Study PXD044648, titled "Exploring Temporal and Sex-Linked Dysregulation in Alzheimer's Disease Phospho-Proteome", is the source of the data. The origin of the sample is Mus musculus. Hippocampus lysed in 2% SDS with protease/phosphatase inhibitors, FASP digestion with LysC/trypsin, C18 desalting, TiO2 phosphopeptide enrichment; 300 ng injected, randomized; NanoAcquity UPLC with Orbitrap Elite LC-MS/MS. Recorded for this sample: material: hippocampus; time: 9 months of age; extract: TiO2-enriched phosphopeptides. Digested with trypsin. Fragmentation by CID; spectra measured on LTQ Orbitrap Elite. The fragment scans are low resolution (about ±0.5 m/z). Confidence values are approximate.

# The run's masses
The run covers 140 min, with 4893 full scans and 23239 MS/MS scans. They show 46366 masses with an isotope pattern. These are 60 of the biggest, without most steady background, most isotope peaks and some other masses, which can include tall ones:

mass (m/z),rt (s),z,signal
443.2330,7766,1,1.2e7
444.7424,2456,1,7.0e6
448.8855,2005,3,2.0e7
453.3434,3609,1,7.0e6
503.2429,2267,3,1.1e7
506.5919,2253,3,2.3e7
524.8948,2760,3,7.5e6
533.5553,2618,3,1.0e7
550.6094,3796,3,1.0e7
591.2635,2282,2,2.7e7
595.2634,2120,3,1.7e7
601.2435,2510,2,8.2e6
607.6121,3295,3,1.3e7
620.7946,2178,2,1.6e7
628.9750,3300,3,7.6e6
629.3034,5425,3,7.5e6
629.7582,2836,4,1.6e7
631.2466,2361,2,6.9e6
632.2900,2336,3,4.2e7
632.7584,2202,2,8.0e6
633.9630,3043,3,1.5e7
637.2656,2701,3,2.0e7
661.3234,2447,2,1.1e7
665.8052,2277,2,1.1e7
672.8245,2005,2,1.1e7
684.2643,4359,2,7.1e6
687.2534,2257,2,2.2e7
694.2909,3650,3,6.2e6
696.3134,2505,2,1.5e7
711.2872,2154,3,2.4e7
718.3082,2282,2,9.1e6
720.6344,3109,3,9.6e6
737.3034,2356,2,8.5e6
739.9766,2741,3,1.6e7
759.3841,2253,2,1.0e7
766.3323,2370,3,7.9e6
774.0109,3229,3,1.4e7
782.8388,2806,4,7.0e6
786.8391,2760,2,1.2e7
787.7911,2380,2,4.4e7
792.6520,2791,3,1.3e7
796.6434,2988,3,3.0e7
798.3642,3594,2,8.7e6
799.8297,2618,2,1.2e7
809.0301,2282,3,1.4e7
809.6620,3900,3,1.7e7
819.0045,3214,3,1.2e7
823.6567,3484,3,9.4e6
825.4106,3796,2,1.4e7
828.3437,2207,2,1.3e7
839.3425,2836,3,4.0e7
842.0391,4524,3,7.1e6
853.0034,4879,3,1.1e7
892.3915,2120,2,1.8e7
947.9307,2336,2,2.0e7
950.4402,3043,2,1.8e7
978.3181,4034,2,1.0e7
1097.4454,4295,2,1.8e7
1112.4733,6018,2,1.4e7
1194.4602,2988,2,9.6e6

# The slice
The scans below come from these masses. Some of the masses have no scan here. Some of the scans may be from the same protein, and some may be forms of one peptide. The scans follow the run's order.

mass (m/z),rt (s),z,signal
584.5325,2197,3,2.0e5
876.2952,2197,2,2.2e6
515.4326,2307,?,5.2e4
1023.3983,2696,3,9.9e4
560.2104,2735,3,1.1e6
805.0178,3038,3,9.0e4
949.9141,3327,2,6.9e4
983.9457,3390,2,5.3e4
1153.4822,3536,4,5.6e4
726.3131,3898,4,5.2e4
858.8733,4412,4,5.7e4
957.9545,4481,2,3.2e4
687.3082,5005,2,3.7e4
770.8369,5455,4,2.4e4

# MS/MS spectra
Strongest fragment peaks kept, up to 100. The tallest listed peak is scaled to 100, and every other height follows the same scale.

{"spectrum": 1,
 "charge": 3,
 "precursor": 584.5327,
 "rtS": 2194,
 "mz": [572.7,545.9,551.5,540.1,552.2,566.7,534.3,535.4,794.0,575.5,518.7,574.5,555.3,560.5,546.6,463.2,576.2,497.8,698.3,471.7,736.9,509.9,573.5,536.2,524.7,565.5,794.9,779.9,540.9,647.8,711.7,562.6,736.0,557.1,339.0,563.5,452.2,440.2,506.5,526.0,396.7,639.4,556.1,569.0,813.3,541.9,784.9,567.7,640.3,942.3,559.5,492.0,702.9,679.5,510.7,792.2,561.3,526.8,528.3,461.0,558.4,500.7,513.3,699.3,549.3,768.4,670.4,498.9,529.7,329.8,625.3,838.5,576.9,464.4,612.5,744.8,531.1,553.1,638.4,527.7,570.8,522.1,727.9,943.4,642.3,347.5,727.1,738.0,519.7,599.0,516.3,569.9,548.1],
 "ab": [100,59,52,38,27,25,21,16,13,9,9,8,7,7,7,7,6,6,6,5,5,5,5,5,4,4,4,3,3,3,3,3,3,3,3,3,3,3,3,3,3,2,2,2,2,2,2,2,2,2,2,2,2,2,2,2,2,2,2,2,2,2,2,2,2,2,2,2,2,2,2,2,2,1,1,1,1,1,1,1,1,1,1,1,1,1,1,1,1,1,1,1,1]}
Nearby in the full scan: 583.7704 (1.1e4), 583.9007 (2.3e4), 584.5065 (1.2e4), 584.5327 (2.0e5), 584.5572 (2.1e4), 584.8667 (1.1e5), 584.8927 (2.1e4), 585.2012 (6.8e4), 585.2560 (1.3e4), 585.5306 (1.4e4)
Ranking:
  ESLKEEDES(+79.97)DDDNM(+15.99) | 0.95
From: Proteasome subunit alpha type-3 (Psma3, O70435)
Matched peaks: 551.5: precursor-H3PO4+++, 572.7: b10-H3PO4++, 711.7: y11++, 794.0: b13++

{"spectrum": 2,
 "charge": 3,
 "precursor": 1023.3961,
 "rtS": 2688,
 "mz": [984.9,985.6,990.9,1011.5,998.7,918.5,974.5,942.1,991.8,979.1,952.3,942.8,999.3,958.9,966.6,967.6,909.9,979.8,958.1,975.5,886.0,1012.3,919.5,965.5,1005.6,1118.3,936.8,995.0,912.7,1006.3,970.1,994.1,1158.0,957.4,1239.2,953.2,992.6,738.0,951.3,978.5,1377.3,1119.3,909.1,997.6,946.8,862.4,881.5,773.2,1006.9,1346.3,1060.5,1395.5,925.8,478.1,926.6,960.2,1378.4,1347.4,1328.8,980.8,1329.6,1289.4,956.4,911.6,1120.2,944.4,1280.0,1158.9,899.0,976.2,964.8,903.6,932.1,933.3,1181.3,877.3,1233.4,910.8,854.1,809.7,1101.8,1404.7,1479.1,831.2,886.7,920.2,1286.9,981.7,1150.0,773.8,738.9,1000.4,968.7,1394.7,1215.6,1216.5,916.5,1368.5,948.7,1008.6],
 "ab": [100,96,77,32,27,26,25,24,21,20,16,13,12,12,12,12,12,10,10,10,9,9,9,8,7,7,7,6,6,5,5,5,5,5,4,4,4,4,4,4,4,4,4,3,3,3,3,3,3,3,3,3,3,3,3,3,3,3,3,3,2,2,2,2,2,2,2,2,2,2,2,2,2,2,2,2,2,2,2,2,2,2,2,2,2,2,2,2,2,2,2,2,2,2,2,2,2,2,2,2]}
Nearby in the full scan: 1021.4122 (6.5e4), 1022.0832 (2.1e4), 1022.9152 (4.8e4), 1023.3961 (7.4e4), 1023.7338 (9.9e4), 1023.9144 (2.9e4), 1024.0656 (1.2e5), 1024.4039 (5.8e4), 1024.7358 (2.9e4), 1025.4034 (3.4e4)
Ranking:
  EDAPPEDKES(+79.97)ESEAKLDGETAS(+79.97)DSESR | 0.35
  EDAPPEDKESES(+79.97)EAKLDGETAS(+79.97)DSESR | 0.15
  EDAPPEDKES(+79.97)ESEAKLDGETASDS(+79.97)ESR | 0.15
  EDAPPEDKES(+79.97)ESEAKLDGETASDSES(+79.97)R | 0.10
The fragments leave the site open.
From: Phosphatidate cytidylyltransferase 2 (Cds2, Q99L43), if the peptide is right
Matched peaks under the best match: 478.1: y4, 881.5: y16++, 886.0: y23+++ or y24-H3PO4+++, 918.5: b16++ or y24+++, 942.1: y25+++, 990.9: precursor-H3PO4+++, 1011.5: b9, 1012.3: b9 iso1, 1118.3: y10, 1119.3: y10 iso1, 1158.0: y20++, 1233.4: y11

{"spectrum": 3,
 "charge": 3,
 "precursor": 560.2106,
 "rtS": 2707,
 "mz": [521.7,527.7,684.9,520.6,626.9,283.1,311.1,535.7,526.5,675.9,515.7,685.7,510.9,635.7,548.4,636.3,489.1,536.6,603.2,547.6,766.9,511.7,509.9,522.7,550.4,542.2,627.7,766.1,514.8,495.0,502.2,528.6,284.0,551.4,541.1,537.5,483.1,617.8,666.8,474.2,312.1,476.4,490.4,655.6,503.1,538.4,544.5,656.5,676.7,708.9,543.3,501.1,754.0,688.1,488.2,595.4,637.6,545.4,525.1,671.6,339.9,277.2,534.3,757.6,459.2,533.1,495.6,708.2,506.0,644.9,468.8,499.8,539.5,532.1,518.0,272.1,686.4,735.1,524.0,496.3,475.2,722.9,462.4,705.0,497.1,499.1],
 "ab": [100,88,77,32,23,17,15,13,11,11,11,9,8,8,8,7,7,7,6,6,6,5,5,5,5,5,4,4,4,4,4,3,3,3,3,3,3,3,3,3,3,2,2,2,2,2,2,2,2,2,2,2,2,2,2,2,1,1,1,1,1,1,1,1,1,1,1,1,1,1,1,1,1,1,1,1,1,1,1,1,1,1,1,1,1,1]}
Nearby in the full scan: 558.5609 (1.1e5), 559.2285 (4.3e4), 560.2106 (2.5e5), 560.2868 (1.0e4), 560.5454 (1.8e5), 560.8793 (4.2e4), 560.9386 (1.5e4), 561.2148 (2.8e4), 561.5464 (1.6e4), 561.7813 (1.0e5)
Ranking:
  FYYSS(+79.97)GSSS(+79.97)PTHAK | 0.25
  FYYSSGS(+79.97)SS(+79.97)PTHAK | 0.20
  FYYS(+79.97)SGSSS(+79.97)PTHAK | 0.15
  FYYSSGSS(+79.97)S(+79.97)PTHAK | 0.10
The fragments leave the site open.
From: Claudin-11 (Cldn11, Q60771), if the peptide is right
Matched peaks under the best match: 283.1: a2, 311.1: b2, 474.2: b3, 475.2: b3 iso1, 476.4: y9++, 510.9: y10-H3PO4++, 514.8: b9-H3PO4++, 527.7: precursor-H3PO4+++, 635.7: y12-H3PO4++, 675.9: y12-H2O++, 684.9: y12++

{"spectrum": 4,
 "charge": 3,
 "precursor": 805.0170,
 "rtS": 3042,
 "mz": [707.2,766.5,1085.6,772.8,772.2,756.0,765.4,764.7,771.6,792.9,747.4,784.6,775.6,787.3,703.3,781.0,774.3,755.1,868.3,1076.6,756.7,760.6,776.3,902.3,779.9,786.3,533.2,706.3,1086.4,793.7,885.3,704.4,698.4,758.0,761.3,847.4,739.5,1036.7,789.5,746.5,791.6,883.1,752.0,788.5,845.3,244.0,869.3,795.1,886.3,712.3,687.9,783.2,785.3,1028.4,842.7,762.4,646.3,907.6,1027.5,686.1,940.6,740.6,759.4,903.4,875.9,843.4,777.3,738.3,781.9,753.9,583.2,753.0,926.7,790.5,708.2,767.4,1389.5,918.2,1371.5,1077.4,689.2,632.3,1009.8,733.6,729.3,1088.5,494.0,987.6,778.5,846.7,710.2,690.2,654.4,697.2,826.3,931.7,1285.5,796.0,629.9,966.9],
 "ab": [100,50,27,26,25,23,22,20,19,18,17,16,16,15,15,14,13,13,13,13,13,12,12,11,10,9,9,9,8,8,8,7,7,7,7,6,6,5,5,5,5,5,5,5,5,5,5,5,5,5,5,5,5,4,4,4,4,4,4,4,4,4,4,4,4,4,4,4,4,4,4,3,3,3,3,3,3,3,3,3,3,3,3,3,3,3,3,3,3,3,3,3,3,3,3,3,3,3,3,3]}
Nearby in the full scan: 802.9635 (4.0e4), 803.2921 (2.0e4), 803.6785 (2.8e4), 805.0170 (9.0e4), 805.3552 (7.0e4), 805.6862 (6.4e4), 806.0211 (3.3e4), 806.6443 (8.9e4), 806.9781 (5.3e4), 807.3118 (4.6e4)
Ranking:
  QKEDVEGVGTS(+79.97)DGEGAAGLSSDPK | 0.65
  QKEDVEGVGT(+79.97)SDGEGAAGLSSDPK | 0.35
The fragments leave the site open.
From: Anaphase-promoting complex subunit CDC26 (Cdc26, Q99JP4)
Matched peaks under the best match: 244.0: y2, 533.2: y5, 583.2: b5-NH3, 646.3: y6, 703.3: y7, 704.4: y7 iso1, 707.2: b14-H3PO4++, 712.3: b6-NH3, 729.3: b6, 747.4: b14-H2O++, 764.7: y16++, 771.6: b16-H3PO4++, 774.3: y8, 784.6: b15++, 786.3: b7, 845.3: y9, 868.3: b8-NH3, 869.3: b8-NH3 iso1, 885.3: b8, 886.3: b8 iso1, 902.3: y10, 903.4: y10 iso1, 1076.6: b22-H2O++, 1085.6: b22++, 1088.5: y12

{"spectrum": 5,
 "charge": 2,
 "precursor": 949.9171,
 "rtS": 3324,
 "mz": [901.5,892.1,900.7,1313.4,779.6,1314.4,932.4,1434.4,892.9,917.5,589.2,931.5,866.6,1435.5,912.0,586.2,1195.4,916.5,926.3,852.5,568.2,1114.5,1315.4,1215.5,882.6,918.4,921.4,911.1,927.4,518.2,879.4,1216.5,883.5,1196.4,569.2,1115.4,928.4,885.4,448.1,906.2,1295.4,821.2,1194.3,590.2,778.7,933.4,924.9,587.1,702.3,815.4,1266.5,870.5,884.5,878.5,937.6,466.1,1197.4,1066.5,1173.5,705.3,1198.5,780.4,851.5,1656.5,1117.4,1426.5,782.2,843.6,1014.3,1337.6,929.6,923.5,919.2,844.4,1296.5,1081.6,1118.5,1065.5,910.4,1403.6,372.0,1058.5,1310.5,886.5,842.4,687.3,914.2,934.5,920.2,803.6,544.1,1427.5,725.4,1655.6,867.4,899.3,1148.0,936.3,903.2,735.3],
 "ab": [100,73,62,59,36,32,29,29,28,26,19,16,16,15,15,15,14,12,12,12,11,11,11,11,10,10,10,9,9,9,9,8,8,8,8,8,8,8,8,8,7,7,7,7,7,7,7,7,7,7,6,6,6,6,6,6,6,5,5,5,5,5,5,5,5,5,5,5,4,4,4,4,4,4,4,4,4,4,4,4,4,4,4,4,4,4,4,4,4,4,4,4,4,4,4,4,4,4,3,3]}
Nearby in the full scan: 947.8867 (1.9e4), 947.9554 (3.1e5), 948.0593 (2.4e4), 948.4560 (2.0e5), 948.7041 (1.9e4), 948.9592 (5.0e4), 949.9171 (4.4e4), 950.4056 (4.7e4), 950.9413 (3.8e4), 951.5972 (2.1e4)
Ranking:
  WGQTLPTTSS(+79.97)TDEGNPK | 0.55
  WGQTLPTTSST(+79.97)DEGNPK | 0.25
  WGQTLPTTS(+79.97)STDEGNPK | 0.05
The fragments leave the site open.
From: Spectrin beta chain (Sptbn4, Q8VIE5)
Matched peaks under the best match: 372.0: b3, 544.1: y5, 568.2: b5-H2O, 586.2: b5, 587.1: b5 iso1, 779.6: y15-H3PO4++, 885.4: b8, 886.5: b8 iso1, 900.7: precursor-H3PO4++, 910.4: y8-NH3, 916.5: y9-H3PO4, 1014.3: y9, 1215.5: y12-H3PO4, 1313.4: y12, 1314.4: y12 iso1, 1337.6: b12-H2O

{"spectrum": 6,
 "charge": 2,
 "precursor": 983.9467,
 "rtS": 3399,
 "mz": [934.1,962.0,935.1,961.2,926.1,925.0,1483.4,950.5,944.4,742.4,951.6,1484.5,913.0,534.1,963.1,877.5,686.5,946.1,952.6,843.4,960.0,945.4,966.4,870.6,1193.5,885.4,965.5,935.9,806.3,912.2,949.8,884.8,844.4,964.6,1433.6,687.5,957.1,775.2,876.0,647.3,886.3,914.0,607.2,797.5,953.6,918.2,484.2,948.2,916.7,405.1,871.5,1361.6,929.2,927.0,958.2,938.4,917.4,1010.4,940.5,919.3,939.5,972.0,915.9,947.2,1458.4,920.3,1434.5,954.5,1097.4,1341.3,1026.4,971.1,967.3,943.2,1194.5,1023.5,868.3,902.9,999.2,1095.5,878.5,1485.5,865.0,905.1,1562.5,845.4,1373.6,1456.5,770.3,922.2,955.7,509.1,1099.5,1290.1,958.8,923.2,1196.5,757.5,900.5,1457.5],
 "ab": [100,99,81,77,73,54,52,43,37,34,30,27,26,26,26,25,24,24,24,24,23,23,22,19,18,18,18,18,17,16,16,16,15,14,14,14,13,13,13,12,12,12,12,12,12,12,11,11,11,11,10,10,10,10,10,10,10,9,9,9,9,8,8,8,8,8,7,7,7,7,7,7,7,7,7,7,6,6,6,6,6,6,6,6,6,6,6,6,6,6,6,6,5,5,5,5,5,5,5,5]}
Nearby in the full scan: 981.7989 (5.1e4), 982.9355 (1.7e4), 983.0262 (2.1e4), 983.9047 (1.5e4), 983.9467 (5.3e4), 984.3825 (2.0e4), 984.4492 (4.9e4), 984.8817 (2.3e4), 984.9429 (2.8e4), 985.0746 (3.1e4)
Ranking:
  IIEQPEC(+57.02)SS(+79.97)PVIETER | 0.98
From: AP-4 complex subunit epsilon-1 (Ap4e1, Q80V94)
Matched peaks: 405.1: y3, 484.2: b4, 534.1: y4, 647.3: y5, 742.4: y12++, 806.3: y13++, 843.4: y7, 844.4: y7 iso1, 940.5: b8-NH3, 1010.4: y8, 1026.4: b9-H3PO4, 1097.4: y9, 1433.6: b12, 1434.5: b12 iso1, 1483.4: y12, 1484.5: y12 iso1, 1562.5: b13

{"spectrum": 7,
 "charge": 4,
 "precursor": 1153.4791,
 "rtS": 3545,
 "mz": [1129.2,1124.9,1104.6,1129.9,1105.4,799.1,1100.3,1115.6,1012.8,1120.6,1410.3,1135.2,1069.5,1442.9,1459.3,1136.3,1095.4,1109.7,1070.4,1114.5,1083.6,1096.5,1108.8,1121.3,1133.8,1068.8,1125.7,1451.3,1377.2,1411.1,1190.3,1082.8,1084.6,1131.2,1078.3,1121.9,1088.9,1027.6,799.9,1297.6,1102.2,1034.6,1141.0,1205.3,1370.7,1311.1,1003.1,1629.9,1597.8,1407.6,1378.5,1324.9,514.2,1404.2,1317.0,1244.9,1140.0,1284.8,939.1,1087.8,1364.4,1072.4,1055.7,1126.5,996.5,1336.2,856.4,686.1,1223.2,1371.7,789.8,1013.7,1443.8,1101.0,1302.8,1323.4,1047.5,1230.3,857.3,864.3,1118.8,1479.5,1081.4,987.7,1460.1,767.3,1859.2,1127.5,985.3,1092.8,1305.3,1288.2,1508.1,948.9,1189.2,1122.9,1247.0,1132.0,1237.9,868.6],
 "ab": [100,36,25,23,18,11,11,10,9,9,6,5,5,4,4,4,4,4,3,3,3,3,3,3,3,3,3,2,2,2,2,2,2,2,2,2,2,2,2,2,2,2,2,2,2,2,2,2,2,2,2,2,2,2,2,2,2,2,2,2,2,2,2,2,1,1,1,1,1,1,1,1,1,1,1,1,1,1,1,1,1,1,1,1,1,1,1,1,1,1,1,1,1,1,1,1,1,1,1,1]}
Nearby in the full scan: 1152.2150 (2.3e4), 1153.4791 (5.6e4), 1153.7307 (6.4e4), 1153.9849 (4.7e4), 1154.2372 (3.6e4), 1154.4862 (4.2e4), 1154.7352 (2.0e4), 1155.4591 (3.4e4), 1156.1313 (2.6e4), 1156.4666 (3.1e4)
Ranking: not identified

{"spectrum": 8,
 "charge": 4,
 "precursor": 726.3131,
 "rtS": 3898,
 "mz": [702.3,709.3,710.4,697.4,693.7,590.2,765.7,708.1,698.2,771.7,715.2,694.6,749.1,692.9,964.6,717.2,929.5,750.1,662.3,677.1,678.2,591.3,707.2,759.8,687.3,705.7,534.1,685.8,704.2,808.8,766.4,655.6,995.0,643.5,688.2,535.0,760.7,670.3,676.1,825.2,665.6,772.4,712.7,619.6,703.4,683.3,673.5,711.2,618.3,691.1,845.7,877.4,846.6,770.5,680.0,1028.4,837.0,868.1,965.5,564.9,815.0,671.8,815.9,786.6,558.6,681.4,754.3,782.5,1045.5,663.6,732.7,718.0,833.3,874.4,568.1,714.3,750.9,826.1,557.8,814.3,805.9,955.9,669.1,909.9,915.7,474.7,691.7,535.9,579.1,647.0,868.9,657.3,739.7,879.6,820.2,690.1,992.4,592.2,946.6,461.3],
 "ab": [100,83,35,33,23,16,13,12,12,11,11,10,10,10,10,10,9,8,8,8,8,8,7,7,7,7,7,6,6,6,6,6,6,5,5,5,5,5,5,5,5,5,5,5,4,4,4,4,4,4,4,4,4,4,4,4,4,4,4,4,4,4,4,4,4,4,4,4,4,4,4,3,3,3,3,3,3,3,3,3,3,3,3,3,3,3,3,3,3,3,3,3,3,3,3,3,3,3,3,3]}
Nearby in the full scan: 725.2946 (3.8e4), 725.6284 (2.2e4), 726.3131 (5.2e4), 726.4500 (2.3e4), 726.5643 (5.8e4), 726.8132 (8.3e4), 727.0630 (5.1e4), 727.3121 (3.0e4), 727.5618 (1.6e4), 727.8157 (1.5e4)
Ranking:
  ALYLEPSDGVS(+79.97)PTQETGEAQSQDDER | 0.85
From: Myotubularin-related protein 5 (Sbf1, Q6ZPE2)
Matched peaks: 590.2: b5, 591.3: b5 iso1, 687.3: b6, 749.1: y6, 877.4: y7, 929.5: y16++, 964.6: b19-H3PO4++, 1045.5: b10

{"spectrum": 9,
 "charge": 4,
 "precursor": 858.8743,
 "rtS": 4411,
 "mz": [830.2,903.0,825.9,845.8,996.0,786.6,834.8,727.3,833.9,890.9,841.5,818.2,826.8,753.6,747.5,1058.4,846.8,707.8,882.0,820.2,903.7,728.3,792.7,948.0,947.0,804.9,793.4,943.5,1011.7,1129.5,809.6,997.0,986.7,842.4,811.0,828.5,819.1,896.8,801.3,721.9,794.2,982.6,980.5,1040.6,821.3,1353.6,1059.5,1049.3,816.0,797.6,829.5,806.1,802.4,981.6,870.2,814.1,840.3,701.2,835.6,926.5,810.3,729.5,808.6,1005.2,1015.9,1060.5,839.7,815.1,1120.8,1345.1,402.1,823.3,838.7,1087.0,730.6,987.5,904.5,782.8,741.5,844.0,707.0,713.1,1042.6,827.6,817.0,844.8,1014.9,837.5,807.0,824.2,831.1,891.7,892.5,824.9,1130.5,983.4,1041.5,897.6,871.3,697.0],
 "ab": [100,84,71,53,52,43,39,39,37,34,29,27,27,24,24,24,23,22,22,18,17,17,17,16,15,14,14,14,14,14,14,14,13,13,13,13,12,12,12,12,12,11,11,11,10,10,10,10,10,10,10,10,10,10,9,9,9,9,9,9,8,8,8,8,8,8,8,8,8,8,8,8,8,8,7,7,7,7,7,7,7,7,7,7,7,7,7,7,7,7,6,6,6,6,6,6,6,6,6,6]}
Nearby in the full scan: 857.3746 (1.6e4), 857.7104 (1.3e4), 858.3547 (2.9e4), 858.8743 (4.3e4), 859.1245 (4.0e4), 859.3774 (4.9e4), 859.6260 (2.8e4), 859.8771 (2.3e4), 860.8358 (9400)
Ranking:
  LDGETAS(+79.97)DSES(+79.97)RAETAPLPTSVDDTPEVLNR | 0.20
  LDGETAS(+79.97)DS(+79.97)ESRAETAPLPTSVDDTPEVLNR | 0.15
  LDGET(+79.97)ASDSES(+79.97)RAETAPLPTSVDDTPEVLNR | 0.15
  LDGET(+79.97)ASDS(+79.97)ESRAETAPLPTSVDDTPEVLNR | 0.10
The fragments leave the site open.
From: Phosphatidate cytidylyltransferase 2 (Cds2, Q99L43), if the peptide is right
Matched peaks under the best match: 402.1: y3, 727.3: y6, 728.3: y6 iso1, 804.9: b14++, 828.5: y7, 834.8: precursor-H3PO4++++, 890.9: b16++, 926.5: y8-NH3, 943.5: y8, 947.0: b18-H3PO4++, 996.0: b18++, 1058.4: y9, 1059.5: y9 iso1

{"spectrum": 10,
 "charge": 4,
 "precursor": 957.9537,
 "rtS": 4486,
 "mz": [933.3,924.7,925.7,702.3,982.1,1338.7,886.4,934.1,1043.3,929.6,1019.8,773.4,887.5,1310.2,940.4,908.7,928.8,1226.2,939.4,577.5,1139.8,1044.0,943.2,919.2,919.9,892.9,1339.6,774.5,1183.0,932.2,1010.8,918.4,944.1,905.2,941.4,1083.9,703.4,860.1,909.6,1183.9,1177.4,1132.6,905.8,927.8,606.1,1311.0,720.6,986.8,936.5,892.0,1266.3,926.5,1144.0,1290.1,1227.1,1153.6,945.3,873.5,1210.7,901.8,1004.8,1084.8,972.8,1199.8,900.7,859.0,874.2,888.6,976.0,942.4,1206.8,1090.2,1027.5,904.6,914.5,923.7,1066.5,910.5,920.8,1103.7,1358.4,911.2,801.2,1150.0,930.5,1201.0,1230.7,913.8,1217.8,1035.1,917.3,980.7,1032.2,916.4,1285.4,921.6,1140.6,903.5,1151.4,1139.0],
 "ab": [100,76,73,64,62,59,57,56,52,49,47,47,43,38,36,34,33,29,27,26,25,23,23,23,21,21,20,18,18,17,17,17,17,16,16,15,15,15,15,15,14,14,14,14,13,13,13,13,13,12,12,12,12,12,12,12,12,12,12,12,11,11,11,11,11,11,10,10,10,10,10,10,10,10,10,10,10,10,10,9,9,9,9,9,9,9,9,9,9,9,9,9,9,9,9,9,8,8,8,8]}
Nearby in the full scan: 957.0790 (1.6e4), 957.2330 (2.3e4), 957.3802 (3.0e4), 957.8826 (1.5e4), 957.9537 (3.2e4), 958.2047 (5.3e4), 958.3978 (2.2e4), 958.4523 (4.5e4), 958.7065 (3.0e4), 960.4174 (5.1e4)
Ranking:
  VEAIPNS(+79.97)KSEEETS(+79.97)PLVTHQNPAGPVAIAPELESK | 0.40
  VEAIPNSKS(+79.97)EEETS(+79.97)PLVTHQNPAGPVAIAPELESK | 0.20
  VEAIPNSKSEEET(+79.97)S(+79.97)PLVTHQNPAGPVAIAPELESK | 0.15
  VEAIPNS(+79.97)KS(+79.97)EEETSPLVTHQNPAGPVAIAPELESK | 0.05
The fragments leave the site open.
From: Neutral amino acid transporter A (Slc1a4, O35874), if the peptide is right
Matched peaks under the best match: 702.3: y6, 703.4: y6 iso1, 773.4: y7, 774.5: y7 iso1, 886.4: y8, 933.3: precursor-H3PO4++++, 939.4: y9-H2O, 940.4: y9-NH3, 941.4: y9-NH3 iso1, 1043.3: b29+++, 1153.6: y11, 1210.7: y12, 1226.2: b21++, 1310.2: b23++, 1338.7: b24++

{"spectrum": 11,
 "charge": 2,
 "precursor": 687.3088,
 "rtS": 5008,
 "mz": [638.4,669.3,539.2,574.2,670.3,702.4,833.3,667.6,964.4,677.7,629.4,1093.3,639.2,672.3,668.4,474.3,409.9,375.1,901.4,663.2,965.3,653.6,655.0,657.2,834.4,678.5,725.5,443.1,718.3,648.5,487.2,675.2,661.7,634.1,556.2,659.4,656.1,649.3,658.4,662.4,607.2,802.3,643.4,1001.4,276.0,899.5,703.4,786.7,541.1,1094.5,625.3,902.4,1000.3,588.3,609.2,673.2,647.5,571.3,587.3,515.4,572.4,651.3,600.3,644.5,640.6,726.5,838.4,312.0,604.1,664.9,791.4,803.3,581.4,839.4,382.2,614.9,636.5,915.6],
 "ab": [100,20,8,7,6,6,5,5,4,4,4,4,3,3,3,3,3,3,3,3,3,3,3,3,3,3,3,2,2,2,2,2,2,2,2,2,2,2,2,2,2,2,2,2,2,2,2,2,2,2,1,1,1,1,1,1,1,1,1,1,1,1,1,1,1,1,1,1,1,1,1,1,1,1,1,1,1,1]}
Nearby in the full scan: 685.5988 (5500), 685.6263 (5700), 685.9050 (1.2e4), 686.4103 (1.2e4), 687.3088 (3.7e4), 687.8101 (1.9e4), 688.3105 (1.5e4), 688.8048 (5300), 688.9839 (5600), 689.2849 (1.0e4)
Ranking:
  S(+79.97)IEMMDIVVEK | 0.99
From: Potassium voltage-gated channel subfamily B member 1 (Kcnb1, Q03717)
Matched peaks: 312.0: b3-H3PO4, 375.1: y3, 409.9: b3, 443.1: b4-H3PO4, 474.3: y4, 574.2: b5-H3PO4, 638.4: precursor-H3PO4++, 672.3: b5, 673.2: b5 iso1, 702.4: y6, 703.4: y6 iso1, 833.3: y7, 834.4: y7 iso1, 901.4: b8-H3PO4, 902.4: b8-H3PO4 iso1, 964.4: y8, 965.3: y8 iso1, 1000.3: b9-H3PO4, 1093.3: y9, 1094.5: y9 iso1

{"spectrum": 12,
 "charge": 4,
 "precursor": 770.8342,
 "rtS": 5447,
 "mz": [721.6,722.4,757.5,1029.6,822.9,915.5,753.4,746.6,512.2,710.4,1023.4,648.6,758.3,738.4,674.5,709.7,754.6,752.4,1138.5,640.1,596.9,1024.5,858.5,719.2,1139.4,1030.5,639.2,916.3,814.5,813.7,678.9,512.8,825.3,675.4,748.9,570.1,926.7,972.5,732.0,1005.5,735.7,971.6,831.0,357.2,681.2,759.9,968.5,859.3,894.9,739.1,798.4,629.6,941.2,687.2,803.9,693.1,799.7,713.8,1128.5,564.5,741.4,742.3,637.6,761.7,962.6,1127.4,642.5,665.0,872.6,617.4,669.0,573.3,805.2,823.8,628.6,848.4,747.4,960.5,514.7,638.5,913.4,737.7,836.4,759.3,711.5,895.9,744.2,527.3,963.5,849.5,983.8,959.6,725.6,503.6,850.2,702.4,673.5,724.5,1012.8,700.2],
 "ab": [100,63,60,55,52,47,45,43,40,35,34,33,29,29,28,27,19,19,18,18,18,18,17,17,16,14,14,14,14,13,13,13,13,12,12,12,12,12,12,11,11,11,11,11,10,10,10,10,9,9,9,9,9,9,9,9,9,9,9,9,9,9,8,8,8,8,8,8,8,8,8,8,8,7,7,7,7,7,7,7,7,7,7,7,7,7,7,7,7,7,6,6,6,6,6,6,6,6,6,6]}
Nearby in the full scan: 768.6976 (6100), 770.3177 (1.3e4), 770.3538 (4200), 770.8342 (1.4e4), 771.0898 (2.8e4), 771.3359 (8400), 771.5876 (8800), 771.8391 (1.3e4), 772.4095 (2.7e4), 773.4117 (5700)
Ranking:
  ENAEKDEDDVEQELANLDPTWVES(+79.97)PK | 0.90
From: SRSF protein kinase 2 (Srpk2, O54781)
Matched peaks: 512.2: y8++, 639.2: y5, 687.2: b6, 746.6: precursor-H3PO4++++, 757.5: b13-H2O++, 822.9: b14++, 825.3: y6, 858.5: b15++, 913.4: b8-H2O, 915.5: b16++, 968.5: y16++, 1005.5: y8-H2O, 1023.4: y8, 1024.5: y8 iso1, 1029.6: b18++, 1127.4: b10-H2O, 1128.5: b20++ or b10-NH3, 1138.5: y9, 1139.4: y9 iso1

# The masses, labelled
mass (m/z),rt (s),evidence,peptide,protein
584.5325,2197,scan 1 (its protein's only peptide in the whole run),ESLKEEDES(+79.97)DDDNM(+15.99),Psma3 (rests on one peptide)
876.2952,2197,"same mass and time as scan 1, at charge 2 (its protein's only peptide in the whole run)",ESLKEEDES(+79.97)DDDNM(+15.99),Psma3 (rests on one peptide)
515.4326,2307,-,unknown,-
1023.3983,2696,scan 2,EDAPPEDKES(+79.97)ESEAKLDGETAS(+79.97)DSESR (only a guess),"Cds2, if the peptide is right"
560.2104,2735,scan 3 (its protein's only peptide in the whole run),FYYSS(+79.97)GSSS(+79.97)PTHAK (only a guess),"Cldn11, if the peptide is right (rests on one peptide)"
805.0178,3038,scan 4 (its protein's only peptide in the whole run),QKEDVEGVGTS(+79.97)DGEGAAGLSSDPK (site uncertain),Cdc26 (rests on one peptide)
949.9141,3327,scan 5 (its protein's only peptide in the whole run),WGQTLPTTSS(+79.97)TDEGNPK (site uncertain),Sptbn4 (rests on one peptide)
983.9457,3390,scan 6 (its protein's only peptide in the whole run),IIEQPEC(+57.02)SS(+79.97)PVIETER,Ap4e1 (rests on one peptide)
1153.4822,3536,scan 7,unknown,-
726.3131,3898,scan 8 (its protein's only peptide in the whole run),ALYLEPSDGVS(+79.97)PTQETGEAQSQDDER,Sbf1 (rests on one peptide)
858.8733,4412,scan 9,LDGETAS(+79.97)DSES(+79.97)RAETAPLPTSVDDTPEVLNR (only a guess),"Cds2, if the peptide is right"
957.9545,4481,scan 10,VEAIPNS(+79.97)KSEEETS(+79.97)PLVTHQNPAGPVAIAPELESK (only a guess),"Slc1a4, if the peptide is right"
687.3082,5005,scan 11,S(+79.97)IEMMDIVVEK,Kcnb1
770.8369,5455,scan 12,ENAEKDEDDVEQELANLDPTWVES(+79.97)PK,Srpk2